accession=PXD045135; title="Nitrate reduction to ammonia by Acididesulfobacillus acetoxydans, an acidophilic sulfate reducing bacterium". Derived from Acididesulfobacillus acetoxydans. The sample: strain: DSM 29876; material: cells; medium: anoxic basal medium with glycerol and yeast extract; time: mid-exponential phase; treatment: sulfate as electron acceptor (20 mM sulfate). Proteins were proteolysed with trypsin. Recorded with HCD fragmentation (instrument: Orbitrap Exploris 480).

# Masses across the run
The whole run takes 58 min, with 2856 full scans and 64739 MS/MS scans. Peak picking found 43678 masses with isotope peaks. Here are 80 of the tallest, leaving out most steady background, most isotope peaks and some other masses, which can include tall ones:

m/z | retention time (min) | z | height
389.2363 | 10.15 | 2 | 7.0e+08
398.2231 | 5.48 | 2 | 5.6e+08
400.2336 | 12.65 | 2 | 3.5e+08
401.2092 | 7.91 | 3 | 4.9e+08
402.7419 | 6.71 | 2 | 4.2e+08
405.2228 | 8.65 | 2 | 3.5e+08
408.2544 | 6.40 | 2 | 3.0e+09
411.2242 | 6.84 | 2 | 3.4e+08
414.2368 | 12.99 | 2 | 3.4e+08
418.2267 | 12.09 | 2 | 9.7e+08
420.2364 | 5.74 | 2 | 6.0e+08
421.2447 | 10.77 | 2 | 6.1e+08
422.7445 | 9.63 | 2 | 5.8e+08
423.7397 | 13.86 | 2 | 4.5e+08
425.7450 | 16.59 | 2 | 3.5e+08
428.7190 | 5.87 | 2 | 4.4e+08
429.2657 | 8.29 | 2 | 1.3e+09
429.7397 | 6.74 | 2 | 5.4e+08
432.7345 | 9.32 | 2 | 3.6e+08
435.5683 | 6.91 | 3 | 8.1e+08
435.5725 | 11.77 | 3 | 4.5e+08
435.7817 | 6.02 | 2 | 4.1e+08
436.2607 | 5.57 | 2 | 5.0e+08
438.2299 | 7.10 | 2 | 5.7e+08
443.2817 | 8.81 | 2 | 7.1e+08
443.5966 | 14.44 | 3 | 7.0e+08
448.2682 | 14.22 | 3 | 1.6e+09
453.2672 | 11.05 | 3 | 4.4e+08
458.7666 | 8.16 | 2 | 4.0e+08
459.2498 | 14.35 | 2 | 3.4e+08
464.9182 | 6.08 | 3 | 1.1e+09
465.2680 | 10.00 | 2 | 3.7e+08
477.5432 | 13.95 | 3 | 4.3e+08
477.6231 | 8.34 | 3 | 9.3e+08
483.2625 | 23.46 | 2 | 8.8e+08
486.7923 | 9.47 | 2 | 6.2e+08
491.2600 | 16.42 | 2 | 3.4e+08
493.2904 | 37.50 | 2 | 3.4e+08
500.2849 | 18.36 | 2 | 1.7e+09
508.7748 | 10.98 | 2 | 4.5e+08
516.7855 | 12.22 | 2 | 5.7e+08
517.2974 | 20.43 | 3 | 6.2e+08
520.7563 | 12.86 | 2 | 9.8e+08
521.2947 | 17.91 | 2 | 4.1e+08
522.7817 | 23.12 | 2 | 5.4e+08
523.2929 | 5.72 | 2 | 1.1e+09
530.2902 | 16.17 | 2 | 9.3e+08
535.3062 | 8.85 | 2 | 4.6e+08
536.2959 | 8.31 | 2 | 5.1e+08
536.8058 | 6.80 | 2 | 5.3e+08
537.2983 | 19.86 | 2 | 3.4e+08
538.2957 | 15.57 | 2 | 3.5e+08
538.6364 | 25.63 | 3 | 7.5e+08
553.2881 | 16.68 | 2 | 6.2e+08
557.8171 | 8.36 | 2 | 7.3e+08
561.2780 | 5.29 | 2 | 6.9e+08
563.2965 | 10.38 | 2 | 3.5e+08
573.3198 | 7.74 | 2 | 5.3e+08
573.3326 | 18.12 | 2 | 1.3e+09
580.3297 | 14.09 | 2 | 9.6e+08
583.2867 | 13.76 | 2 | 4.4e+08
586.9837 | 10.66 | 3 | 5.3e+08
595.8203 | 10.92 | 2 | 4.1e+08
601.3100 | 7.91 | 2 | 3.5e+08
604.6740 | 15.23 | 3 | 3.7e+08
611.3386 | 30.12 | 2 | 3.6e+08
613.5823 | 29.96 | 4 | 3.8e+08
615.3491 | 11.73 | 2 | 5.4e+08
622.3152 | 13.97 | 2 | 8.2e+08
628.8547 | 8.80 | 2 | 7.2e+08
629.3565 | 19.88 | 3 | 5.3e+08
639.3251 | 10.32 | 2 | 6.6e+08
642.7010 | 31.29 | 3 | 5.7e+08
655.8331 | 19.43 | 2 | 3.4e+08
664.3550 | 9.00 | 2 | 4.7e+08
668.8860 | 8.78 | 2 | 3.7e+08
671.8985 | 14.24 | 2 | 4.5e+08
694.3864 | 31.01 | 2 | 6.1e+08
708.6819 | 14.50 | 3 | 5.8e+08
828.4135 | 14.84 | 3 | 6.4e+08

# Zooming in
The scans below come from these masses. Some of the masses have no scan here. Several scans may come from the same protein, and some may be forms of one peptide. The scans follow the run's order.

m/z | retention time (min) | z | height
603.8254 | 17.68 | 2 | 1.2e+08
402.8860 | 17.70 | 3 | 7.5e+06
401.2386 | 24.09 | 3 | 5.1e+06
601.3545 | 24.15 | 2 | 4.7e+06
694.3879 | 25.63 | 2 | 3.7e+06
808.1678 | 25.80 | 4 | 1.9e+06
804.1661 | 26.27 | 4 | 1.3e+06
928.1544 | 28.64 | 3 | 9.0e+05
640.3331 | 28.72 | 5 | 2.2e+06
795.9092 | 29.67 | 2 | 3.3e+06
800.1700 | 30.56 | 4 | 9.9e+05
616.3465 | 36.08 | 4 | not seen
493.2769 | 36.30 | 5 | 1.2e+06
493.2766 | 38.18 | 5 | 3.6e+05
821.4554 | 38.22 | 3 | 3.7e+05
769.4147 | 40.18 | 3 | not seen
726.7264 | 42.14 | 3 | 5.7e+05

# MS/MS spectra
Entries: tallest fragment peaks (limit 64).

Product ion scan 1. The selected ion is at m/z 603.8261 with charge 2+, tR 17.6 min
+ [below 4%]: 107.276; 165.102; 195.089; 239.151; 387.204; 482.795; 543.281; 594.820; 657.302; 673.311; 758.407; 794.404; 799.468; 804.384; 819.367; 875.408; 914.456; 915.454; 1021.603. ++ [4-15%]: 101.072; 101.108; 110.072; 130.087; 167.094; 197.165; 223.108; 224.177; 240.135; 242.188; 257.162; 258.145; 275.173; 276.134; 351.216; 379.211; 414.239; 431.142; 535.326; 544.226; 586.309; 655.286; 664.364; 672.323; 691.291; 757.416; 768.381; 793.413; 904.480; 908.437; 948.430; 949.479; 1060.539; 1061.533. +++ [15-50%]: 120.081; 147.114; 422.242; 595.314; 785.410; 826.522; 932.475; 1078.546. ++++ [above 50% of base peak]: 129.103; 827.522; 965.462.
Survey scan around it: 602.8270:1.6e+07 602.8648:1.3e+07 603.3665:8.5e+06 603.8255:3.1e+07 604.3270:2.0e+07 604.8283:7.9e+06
Peaks accounted for:
101.072	imm. Q
101.108	a1
120.081	imm. F
129.103	y1-H2O
130.087	y1-NH3
147.114	y1
224.177	b2-H2O
242.188	b2
257.162	y2-H2O
258.145	y2-NH3
275.173	y2
276.134	internal FQ
414.239	b4
422.242	y3
431.142	internal GDEE
535.326	y4
543.281	b5
594.820	precursor-H2O++
595.314	precursor-NH3++
664.364	y5
672.323	b6
757.416	a7
768.381	b7-NH3
785.410	b7
793.413	y6
904.480	a8
908.437	y7
915.454	b8-NH3
932.475	b8
948.430	y8-NH3
965.462	y8
1060.539	b9
1061.533	b9 M+1
1078.546	y9
Proposed peptides:
- KLGDEELFQK (99%)
From: 4Fe-4S ferredoxin-type, iron-sulphur binding domain protein (DEACI_0458, A0A8S0W6G6)

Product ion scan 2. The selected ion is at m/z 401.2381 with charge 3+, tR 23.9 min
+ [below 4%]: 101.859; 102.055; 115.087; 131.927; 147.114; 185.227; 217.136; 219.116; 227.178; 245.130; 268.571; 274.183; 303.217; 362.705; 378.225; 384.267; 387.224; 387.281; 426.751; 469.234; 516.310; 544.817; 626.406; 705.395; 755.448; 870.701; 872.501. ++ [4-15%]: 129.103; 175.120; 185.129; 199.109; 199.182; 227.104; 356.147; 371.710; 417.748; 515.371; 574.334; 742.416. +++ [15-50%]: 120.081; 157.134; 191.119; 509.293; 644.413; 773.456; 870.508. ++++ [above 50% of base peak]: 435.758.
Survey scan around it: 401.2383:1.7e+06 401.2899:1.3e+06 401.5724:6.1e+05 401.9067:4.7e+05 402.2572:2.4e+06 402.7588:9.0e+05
Peaks accounted for:
102.055	imm. E
120.081	imm. F
129.103	y1-H2O
147.114	y1
157.134	a2
185.129	b2
191.119	internal AF-CO
199.109	internal PE-CO
217.136	internal FP-CO
219.116	internal AF
227.104	internal PE
245.130	internal FP
303.217	y2
356.147	internal PEE
378.225	y6-H2O++
426.751	y7-H2O++
435.758	y7++
469.234	internal PEEL
509.293	y8++
515.371	y4
544.817	y9++
626.406	y5-H2O
644.413	y5
755.448	y6-H2O
773.456	y6
870.508	y7
Proposed peptides:
- LAFPEELVRK (99%)
From: 4Fe-4S ferredoxin-type, iron-sulphur binding domain protein (DEACI_0458, A0A8S0W6G6)

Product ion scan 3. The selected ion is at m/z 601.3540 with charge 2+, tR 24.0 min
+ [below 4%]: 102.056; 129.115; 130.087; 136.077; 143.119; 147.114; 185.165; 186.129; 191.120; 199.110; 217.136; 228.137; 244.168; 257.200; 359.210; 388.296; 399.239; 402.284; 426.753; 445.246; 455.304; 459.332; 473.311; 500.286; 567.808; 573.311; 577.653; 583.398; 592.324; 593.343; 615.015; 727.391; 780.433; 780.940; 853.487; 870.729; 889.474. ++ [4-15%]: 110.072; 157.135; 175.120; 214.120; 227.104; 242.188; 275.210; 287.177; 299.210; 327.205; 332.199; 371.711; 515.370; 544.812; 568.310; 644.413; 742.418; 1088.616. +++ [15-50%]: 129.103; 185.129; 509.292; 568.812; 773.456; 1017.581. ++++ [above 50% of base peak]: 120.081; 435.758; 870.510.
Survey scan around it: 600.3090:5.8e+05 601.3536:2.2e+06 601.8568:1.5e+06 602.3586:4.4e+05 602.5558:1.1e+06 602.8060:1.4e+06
The same neutral mass as scan 2, in a different charge state and at about the same time. Shared peaks include that scan's y1, y4, y5, y6, y7, y7++, y8++ and y9++.
Peaks accounted for:
102.056	imm. E
120.081	imm. F
129.103	y1-H2O
129.115	imm. R
130.087	y1-NH3
147.114	y1
157.135	a2
185.129	b2
199.110	internal PE-CO
227.104	internal PE
332.199	b3
402.284	y3
426.753	y7-H2O++
435.758	y7++
500.286	y8-H2O++
509.292	y8++
515.370	y4
544.812	y9++
644.413	y5
773.456	y6
853.487	y7-NH3
870.510	y7
1017.581	y8
1088.616	y9
Proposed peptides:
- LAFPEELVRK (99%)
From: 4Fe-4S ferredoxin-type, iron-sulphur binding domain protein (DEACI_0458, A0A8S0W6G6)

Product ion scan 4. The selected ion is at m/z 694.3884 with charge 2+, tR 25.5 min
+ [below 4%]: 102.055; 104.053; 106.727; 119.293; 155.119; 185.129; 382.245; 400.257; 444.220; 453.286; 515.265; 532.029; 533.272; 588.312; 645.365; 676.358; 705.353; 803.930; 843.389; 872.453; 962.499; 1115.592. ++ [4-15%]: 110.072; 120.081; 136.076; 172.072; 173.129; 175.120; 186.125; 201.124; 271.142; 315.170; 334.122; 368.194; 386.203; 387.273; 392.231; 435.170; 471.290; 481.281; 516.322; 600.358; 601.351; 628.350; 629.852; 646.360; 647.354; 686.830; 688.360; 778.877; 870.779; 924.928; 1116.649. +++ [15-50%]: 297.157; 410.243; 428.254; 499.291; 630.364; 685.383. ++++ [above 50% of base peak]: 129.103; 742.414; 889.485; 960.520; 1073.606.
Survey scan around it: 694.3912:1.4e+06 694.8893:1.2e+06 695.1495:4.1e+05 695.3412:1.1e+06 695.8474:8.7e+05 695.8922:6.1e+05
Peaks accounted for:
102.055	a1
120.081	imm. F
175.120	y1
185.129	internal LA
186.125	internal GK
297.157	b3-H2O
315.170	b3
387.273	y3
400.257	a4
410.243	b4-H2O
428.254	b4
481.281	b5-H2O
499.291	b5
516.322	y4
601.351	y10++
628.350	b6-H2O
645.365	y5
646.360	b6
685.383	precursor-H2O++
742.414	y6
872.453	b8
889.485	y7
960.520	y8
1073.606	y9
Proposed peptides:
- EGKLAFPEELVR (99%)
From: 4Fe-4S ferredoxin-type, iron-sulphur binding domain protein (DEACI_0458, A0A8S0W6G6)

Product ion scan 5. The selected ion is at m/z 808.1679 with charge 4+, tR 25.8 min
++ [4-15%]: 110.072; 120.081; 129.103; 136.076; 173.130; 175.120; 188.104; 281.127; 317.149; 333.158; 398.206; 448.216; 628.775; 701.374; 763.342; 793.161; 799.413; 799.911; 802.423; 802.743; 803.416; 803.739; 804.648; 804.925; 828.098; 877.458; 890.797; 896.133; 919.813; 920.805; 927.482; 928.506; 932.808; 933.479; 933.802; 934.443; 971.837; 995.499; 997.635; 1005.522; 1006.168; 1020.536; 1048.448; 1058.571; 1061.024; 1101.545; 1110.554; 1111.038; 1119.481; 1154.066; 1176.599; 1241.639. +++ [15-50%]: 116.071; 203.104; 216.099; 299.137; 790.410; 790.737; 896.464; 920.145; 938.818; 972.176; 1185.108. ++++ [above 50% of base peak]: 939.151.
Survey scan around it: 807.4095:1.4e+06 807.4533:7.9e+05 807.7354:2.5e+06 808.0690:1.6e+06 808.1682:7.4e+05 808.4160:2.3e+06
Peaks accounted for:
110.072	imm. H
120.081	imm. F
175.120	y1
188.104	a2
216.099	b2
299.137	b3-H2O
317.149	b3
333.158	internal GAGF
398.206	b4-H2O
448.216	y4
628.775	y11++
763.342	y6
790.410	y22+++
790.737	y22+++ M+1
828.098	y23+++
896.133	y25+++
919.813	y26+++
920.145	y26+++ M+1
938.818	y27+++
939.151	y27+++ M+1
971.837	y28+++
972.176	y28+++ M+1
1005.522	y29+++
1048.448	y9
1119.481	y10
1176.599	y22-NH3++
1185.108	y22++
1241.639	y23++
Proposed peptides:
- NTTVGAGFLPAHLRPIAGSLHANGNPW[+31.9898]SGER (40%)
From: 4Fe-4S ferredoxin-type, iron-sulphur binding domain protein (DEACI_0458, A0A8S0W6G6), if the peptide is right

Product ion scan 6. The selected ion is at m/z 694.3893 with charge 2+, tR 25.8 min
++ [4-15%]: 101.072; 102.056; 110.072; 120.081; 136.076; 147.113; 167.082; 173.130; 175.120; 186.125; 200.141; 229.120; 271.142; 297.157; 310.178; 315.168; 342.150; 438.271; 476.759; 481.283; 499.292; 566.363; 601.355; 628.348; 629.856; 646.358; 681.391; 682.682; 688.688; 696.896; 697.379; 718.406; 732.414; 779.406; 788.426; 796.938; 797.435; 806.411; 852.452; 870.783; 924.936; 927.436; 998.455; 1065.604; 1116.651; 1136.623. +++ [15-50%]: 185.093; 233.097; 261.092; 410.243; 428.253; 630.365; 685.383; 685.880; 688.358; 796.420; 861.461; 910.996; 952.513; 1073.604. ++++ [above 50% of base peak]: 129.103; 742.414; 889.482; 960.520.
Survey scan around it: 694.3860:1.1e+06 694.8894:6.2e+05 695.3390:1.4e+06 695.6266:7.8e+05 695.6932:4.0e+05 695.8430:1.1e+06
The same precursor as scan 4 and at about the same time. Shared peaks include that scan's b5, b6, y1, y6, y7, y8, y9 and y10++.
Peaks accounted for:
102.056	a1
120.081	imm. F
175.120	y1
186.125	internal GK
297.157	b3-H2O
315.168	b3
410.243	b4-H2O
428.253	b4
481.283	b5-H2O
499.292	b5
601.355	y10++
628.348	b6-H2O
646.358	b6
685.383	precursor-H2O++
685.880	precursor-H2O++ M+1
742.414	y6
889.482	y7
960.520	y8
1073.604	y9
Proposed peptides:
- EGKLAFPEELVR (99%)
From: 4Fe-4S ferredoxin-type, iron-sulphur binding domain protein (DEACI_0458, A0A8S0W6G6)

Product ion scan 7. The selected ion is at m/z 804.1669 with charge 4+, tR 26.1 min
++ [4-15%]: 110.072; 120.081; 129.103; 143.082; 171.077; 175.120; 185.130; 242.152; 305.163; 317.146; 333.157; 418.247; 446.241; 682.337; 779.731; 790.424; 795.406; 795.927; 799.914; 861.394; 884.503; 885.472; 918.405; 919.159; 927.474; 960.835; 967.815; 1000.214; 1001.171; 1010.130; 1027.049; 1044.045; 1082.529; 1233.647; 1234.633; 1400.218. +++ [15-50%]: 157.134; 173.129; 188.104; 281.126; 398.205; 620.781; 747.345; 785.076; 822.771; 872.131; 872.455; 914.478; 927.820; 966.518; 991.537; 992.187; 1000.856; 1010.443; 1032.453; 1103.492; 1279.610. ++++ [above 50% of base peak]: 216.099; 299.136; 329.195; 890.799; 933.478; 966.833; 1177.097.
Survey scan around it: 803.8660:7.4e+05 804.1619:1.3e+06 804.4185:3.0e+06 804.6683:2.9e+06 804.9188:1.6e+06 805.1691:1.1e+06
Peaks accounted for:
110.072	imm. H
120.081	imm. F
157.134	internal IA-CO
175.120	y1
185.130	internal IA
188.104	a2
216.099	b2
242.152	internal IAG
299.136	b3-H2O
317.146	b3
333.157	internal GAGF
398.205	b4-H2O
620.781	y11++
747.345	y6
799.914	precursor-NH3++++
822.771	y23+++
861.394	y7
890.799	y25+++
914.478	y26+++
918.405	y8
933.478	y27+++
966.518	y28+++
1032.453	y9
1103.492	y10
1177.097	y22++
1233.647	y23++
Proposed peptides:
- NTTVGAGFLPAHLRPIAGSLHANGNPW[+15.9949]SGER (35%)
From: 4Fe-4S ferredoxin-type, iron-sulphur binding domain protein (DEACI_0458, A0A8S0W6G6), if the peptide is right

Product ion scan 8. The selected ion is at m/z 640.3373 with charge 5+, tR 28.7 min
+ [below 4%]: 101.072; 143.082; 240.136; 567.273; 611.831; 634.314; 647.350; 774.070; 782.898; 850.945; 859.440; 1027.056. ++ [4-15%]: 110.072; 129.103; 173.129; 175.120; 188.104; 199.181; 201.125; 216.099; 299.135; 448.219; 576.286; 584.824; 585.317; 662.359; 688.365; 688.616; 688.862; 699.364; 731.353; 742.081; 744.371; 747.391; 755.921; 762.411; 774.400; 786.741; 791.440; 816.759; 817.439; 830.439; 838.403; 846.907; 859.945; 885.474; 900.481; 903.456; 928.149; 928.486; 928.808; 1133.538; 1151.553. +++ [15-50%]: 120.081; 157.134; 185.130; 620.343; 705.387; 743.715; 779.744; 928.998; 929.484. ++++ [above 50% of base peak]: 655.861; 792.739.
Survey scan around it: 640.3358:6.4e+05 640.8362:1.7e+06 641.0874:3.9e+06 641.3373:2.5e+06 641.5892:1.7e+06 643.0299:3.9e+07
Peaks accounted for:
110.072	imm. H
120.081	imm. F
175.120	y1
188.104	a2
216.099	b2
299.135	b3-H2O
448.219	y4
731.353	y6
747.391	y21+++
779.744	y22+++
817.439	y23+++
885.474	y25+++
928.149	y27+++
928.486	y27+++ M+1
Proposed peptides:
- NTTVGAGFLPAHLRPIAGSLHANGNPWSGER (90%)
From: 4Fe-4S ferredoxin-type, iron-sulphur binding domain protein (DEACI_0458, A0A8S0W6G6)

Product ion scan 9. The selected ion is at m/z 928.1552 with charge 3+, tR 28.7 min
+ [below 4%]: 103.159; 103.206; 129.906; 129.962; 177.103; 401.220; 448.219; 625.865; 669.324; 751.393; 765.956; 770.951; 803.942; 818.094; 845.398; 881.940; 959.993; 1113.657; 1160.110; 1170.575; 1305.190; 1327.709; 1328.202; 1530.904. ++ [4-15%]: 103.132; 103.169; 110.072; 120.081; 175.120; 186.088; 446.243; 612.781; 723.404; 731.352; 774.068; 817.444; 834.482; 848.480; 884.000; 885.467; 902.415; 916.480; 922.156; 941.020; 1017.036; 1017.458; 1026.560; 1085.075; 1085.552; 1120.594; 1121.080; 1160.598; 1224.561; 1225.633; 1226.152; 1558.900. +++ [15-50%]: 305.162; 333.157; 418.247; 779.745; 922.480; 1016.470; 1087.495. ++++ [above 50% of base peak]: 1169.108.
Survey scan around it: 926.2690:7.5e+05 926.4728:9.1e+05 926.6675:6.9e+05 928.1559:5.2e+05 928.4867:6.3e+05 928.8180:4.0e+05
Relative to scan 8, this peptide measures about 415.21 Da lighter. Shared peaks include that scan's y1, y4, y6 and y25+++.
Peaks accounted for:
110.072	imm. H
120.081	imm. F
175.120	y1
186.088	b3
305.162	a4
333.157	b4
418.247	a5
446.243	b5
448.219	y4
612.781	y11++
669.324	y12++
723.404	b15++
731.352	y6
751.393	b8
770.951	b16-H2O++
845.398	y7
848.480	b17++
881.940	y17++
884.000	b18++
885.467	y25+++
902.415	y8
922.156	precursor-H2O+++
922.480	precursor-NH3+++
941.020	b19++
959.993	y18++
1016.470	y9
1026.560	b21++
1085.075	y20++
1087.495	y10
1120.594	y21++
1160.110	y22-H2O++
1160.598	y22-NH3++
1169.108	y22++
1224.561	y11
1225.633	y23++
1327.709	y25++
1328.202	y25++ M+1
1530.904	a16
1558.900	b16
Proposed peptides:
- GAGFLPAHLRPIAGSLHANGNPWSGER (99%)
From: 4Fe-4S ferredoxin-type, iron-sulphur binding domain protein (DEACI_0458, A0A8S0W6G6)

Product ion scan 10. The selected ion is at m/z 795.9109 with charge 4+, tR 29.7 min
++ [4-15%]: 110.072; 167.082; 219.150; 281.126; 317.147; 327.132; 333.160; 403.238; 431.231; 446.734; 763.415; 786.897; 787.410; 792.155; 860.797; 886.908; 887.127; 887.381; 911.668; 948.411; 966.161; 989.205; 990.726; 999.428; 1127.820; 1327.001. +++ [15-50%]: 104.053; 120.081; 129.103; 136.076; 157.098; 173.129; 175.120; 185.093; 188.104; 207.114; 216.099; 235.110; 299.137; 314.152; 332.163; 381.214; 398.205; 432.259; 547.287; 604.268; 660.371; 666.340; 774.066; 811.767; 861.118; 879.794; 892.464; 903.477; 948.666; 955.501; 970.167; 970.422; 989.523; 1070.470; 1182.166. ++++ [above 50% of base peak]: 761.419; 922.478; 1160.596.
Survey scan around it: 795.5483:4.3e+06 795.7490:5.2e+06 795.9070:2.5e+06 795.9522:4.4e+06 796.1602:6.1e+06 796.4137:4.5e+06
Peaks accounted for:
110.072	imm. H
120.081	imm. F
129.103	internal VG-CO
157.098	internal VG
175.120	y1
188.104	a2
216.099	b2
299.137	b3-H2O
317.147	b3
333.160	internal GAGF
398.205	b4-H2O
604.268	y11++
774.066	y22+++
811.767	y23+++
879.794	y25+++
903.477	y26+++
922.478	y27+++
955.501	y28+++
999.428	y9
1070.470	y10
1160.596	y22++
Proposed peptides:
- NTTVGAGFLPAHLRPIAGSLHAN[-17.0265]GNPWSGER (15%)
- NTTVGAGFLPAHLRPIAGSLHANGN[-17.0265]PWSGER (15%)
From: 4Fe-4S ferredoxin-type, iron-sulphur binding domain protein (DEACI_0458, A0A8S0W6G6), if the peptide is right

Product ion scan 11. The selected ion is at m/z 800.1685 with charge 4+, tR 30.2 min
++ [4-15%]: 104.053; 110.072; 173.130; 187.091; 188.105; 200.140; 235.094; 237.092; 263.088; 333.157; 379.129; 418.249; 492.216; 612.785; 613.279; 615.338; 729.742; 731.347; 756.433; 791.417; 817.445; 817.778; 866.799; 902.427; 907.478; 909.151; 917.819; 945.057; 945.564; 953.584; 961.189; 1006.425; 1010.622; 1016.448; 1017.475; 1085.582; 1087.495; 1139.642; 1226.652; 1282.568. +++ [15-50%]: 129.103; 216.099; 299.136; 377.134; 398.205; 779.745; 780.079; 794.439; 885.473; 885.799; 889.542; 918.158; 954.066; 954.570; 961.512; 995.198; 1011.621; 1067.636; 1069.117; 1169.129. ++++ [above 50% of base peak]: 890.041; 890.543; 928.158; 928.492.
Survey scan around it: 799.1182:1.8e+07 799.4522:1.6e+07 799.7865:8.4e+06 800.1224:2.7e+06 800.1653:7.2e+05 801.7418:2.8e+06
The same neutral mass as scan 8, at another charge, but 2 min later. The peaks in common include that scan's b2, y6, y22+++, y23+++, y25+++ and y27+++.
Peaks accounted for:
110.072	imm. H
188.105	a2
216.099	b2
299.136	b3-H2O
333.157	internal GAGF
398.205	b4-H2O
612.785	y11++
731.347	y6
779.745	y22+++
780.079	y22+++ M+1
817.445	y23+++
817.778	y23+++ M+1
885.473	y25+++
885.799	y25+++ M+1
902.427	y8
909.151	y26+++
928.158	y27+++
928.492	y27+++ M+1
961.189	y28+++
1016.448	y9
1087.495	y10
1139.642	b23-H2O++
1169.129	y22++
Proposed peptides:
- NTTVGAGFLPAHLRPIAGSLHANGNPWSGER (90%)
From: 4Fe-4S ferredoxin-type, iron-sulphur binding domain protein (DEACI_0458, A0A8S0W6G6)

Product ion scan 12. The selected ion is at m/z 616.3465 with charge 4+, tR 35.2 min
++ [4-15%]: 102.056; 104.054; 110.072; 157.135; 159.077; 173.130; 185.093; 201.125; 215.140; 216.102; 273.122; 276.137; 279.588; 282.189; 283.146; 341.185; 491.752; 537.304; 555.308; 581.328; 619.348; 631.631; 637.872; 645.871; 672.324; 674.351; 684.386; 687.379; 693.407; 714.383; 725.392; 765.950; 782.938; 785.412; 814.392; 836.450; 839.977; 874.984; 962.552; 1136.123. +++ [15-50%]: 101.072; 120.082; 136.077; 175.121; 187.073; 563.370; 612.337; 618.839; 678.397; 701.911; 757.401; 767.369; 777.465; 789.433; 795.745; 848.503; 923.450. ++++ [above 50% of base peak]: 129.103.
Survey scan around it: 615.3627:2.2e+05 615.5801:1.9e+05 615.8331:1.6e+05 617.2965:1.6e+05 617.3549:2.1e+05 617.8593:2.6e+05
Peaks accounted for:
101.072	imm. Q
102.056	imm. E
120.082	imm. F
175.121	y1
282.189	y4++
563.370	y4
581.328	y10++
637.872	y11++
672.324	b6
678.397	y5
693.407	y12-NH3++
701.911	y12++
765.950	y13++
785.412	b7
836.450	b15++
962.552	y8
1136.123	b20-NH3++
Proposed peptides:
- KLGDEELFQKLAQGNIDLFKR (99%)
From: 4Fe-4S ferredoxin-type, iron-sulphur binding domain protein (DEACI_0458, A0A8S0W6G6)

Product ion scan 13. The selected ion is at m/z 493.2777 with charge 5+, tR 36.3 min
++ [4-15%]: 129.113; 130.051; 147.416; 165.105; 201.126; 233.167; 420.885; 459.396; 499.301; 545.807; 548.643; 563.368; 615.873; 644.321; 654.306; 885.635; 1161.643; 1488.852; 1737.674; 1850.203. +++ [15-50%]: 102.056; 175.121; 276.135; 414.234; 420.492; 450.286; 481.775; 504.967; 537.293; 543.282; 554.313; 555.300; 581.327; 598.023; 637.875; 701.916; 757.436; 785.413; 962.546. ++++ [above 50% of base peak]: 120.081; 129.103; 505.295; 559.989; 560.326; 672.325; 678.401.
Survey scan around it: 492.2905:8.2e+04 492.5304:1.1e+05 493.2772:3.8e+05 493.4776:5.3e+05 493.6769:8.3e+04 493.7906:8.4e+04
The same neutral mass as scan 12, at another charge. The peaks in common include scan 12's b7, y1, y4, y5, y8, y10++, y11++ and y12++.
Peaks accounted for:
102.056	imm. E
120.081	imm. F
129.113	imm. R
175.121	y1
276.135	internal FQ
414.234	b4
450.286	y3
481.775	y8++
537.293	y9-NH3++
543.282	b5
545.807	y9++
559.989	y14+++
560.326	y14+++ M+1
563.368	y4
581.327	y10++
637.875	y11++
654.306	b6-H2O
672.325	b6
678.401	y5
701.916	y12++
757.436	y13-NH3++
785.413	b7
962.546	y8
1161.643	y10
Proposed peptides:
- KLGDEELFQKLAQGNIDLFKR (99%)
From: 4Fe-4S ferredoxin-type, iron-sulphur binding domain protein (DEACI_0458, A0A8S0W6G6)

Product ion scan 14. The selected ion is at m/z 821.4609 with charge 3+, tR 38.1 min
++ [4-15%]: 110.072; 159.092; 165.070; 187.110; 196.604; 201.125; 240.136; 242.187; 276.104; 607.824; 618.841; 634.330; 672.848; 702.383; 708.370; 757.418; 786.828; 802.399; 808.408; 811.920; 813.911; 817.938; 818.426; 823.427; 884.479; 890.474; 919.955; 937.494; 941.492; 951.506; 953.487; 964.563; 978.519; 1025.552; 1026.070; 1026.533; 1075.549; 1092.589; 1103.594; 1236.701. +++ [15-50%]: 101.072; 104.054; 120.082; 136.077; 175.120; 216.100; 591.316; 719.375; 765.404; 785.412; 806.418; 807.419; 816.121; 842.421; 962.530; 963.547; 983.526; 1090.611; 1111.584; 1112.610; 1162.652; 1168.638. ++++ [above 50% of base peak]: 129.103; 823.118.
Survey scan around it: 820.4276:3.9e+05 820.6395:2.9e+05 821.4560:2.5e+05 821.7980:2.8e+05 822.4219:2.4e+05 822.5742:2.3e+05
Peaks accounted for:
101.072	imm. Q
120.082	imm. F
175.120	y1
242.187	b2
757.418	a7
785.412	b7
884.479	b16-NH3++
941.492	b17-H2O++
1090.611	y9
Proposed peptides:
- KLGDEELFQKLAQGNIDLFKR (90%)
From: 4Fe-4S ferredoxin-type, iron-sulphur binding domain protein (DEACI_0458, A0A8S0W6G6)

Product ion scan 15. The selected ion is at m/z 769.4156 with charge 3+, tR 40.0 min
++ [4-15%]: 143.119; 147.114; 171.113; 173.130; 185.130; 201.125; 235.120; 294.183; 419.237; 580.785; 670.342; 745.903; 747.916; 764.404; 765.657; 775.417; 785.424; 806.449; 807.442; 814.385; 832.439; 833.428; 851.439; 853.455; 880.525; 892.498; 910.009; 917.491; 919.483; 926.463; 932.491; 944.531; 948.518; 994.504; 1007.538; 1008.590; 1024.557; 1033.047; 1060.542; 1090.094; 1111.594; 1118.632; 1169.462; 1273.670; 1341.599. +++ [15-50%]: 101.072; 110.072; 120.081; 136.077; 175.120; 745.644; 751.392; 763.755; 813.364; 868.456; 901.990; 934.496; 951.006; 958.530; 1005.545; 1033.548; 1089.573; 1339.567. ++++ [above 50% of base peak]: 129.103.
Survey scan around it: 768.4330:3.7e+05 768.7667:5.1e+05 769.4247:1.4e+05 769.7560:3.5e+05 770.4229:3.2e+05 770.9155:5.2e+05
Against scan 1, this peptide measures about 1099.59 Da heavier. The peaks in common include scan 1's b8, b9 and y1.
Peaks accounted for:
101.072	imm. Q
120.081	imm. F
129.103	y1-H2O
147.114	y1
294.183	y2
763.755	precursor-NH3+++
806.449	y7
917.491	y8-NH3
932.491	b8
934.496	y8
1005.545	y9
1033.047	y18++
1033.548	y18++ M+1
1060.542	b9
1089.573	y19++
1118.632	y10
Proposed peptides:
- KLGDEELFQKLAQGNIDLFK (90%)
From: 4Fe-4S ferredoxin-type, iron-sulphur binding domain protein (DEACI_0458, A0A8S0W6G6)

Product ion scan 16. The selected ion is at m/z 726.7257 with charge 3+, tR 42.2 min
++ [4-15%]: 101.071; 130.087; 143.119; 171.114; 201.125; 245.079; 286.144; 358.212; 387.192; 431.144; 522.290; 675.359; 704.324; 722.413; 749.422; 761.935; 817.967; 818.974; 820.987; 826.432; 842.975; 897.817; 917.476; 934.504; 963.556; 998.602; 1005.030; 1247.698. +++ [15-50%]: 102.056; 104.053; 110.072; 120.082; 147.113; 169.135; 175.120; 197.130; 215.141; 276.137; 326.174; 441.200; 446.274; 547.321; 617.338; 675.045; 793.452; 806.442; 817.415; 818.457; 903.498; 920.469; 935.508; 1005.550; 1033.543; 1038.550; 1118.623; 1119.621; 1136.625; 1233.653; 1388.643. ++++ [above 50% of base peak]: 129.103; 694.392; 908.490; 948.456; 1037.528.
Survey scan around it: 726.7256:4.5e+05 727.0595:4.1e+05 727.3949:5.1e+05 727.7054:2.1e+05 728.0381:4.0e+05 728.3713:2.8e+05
Compared with scan 15, this peptide measures about 128.07 Da lighter. The peaks in common include that scan's y1, y7, y8, y9 and y10.
Peaks accounted for:
101.071	imm. Q
102.056	imm. E
120.082	imm. F
129.103	y1-H2O
130.087	y1-NH3
143.119	a2
147.113	y1
171.114	b2
286.144	b3
522.290	y4
749.422	y6
806.442	y7
817.967	y14++
917.476	y8-NH3
934.504	y8
935.508	y8 M+1
1005.550	y9
1118.623	y10
1119.621	y10 M+1
Proposed peptides:
- LGDEELFQKLAQGNIDLFK (99%)
From: 4Fe-4S ferredoxin-type, iron-sulphur binding domain protein (DEACI_0458, A0A8S0W6G6)

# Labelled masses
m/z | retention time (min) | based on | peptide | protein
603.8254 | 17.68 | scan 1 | KLGDEELFQK | 4Fe-4S ferredoxin-type, iron-sulphur binding domain protein (A0A8S0W6G6)
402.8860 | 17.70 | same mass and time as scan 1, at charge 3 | KLGDEELFQK | 4Fe-4S ferredoxin-type, iron-sulphur binding domain protein (A0A8S0W6G6)
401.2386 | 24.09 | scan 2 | LAFPEELVRK | 4Fe-4S ferredoxin-type, iron-sulphur binding domain protein (A0A8S0W6G6)
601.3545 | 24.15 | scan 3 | LAFPEELVRK | 4Fe-4S ferredoxin-type, iron-sulphur binding domain protein (A0A8S0W6G6)
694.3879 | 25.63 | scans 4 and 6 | EGKLAFPEELVR | 4Fe-4S ferredoxin-type, iron-sulphur binding domain protein (A0A8S0W6G6)
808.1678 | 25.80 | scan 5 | NTTVGAGFLPAHLRPIAGSLHANGNPW[+31.9898]SGER (only a guess) | 4Fe-4S ferredoxin-type, iron-sulphur binding domain protein (A0A8S0W6G6), if the peptide is right
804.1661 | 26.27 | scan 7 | NTTVGAGFLPAHLRPIAGSLHANGNPW[+15.9949]SGER (only a guess) | 4Fe-4S ferredoxin-type, iron-sulphur binding domain protein (A0A8S0W6G6), if the peptide is right
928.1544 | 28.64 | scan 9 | GAGFLPAHLRPIAGSLHANGNPWSGER | 4Fe-4S ferredoxin-type, iron-sulphur binding domain protein (A0A8S0W6G6)
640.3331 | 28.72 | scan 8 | NTTVGAGFLPAHLRPIAGSLHANGNPWSGER | 4Fe-4S ferredoxin-type, iron-sulphur binding domain protein (A0A8S0W6G6)
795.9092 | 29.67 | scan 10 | NTTVGAGFLPAHLRPIAGSLHAN[-17.0265]GNPWSGER (only a guess) | 4Fe-4S ferredoxin-type, iron-sulphur binding domain protein (A0A8S0W6G6), if the peptide is right
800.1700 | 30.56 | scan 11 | NTTVGAGFLPAHLRPIAGSLHANGNPWSGER | 4Fe-4S ferredoxin-type, iron-sulphur binding domain protein (A0A8S0W6G6)
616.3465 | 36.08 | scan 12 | KLGDEELFQKLAQGNIDLFKR | 4Fe-4S ferredoxin-type, iron-sulphur binding domain protein (A0A8S0W6G6)
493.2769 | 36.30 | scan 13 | KLGDEELFQKLAQGNIDLFKR | 4Fe-4S ferredoxin-type, iron-sulphur binding domain protein (A0A8S0W6G6)
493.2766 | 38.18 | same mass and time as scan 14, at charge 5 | KLGDEELFQKLAQGNIDLFKR | 4Fe-4S ferredoxin-type, iron-sulphur binding domain protein (A0A8S0W6G6)
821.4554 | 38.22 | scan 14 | KLGDEELFQKLAQGNIDLFKR | 4Fe-4S ferredoxin-type, iron-sulphur binding domain protein (A0A8S0W6G6)
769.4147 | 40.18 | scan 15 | KLGDEELFQKLAQGNIDLFK | 4Fe-4S ferredoxin-type, iron-sulphur binding domain protein (A0A8S0W6G6)
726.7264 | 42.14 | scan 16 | LGDEELFQKLAQGNIDLFK | 4Fe-4S ferredoxin-type, iron-sulphur binding domain protein (A0A8S0W6G6)

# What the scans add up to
- Scans 1, 2, 3, 4, 6, 8, 9, 11, 12, 13, 14, 15 and 16: 8 peptides of 4Fe-4S ferredoxin-type, iron-sulphur binding domain protein (DEACI_0458, A0A8S0W6G6). These scans cover residues 99-129, 198-218 and 261-273 of its 390 residues. Scans 5, 7 and 10 may belong here too.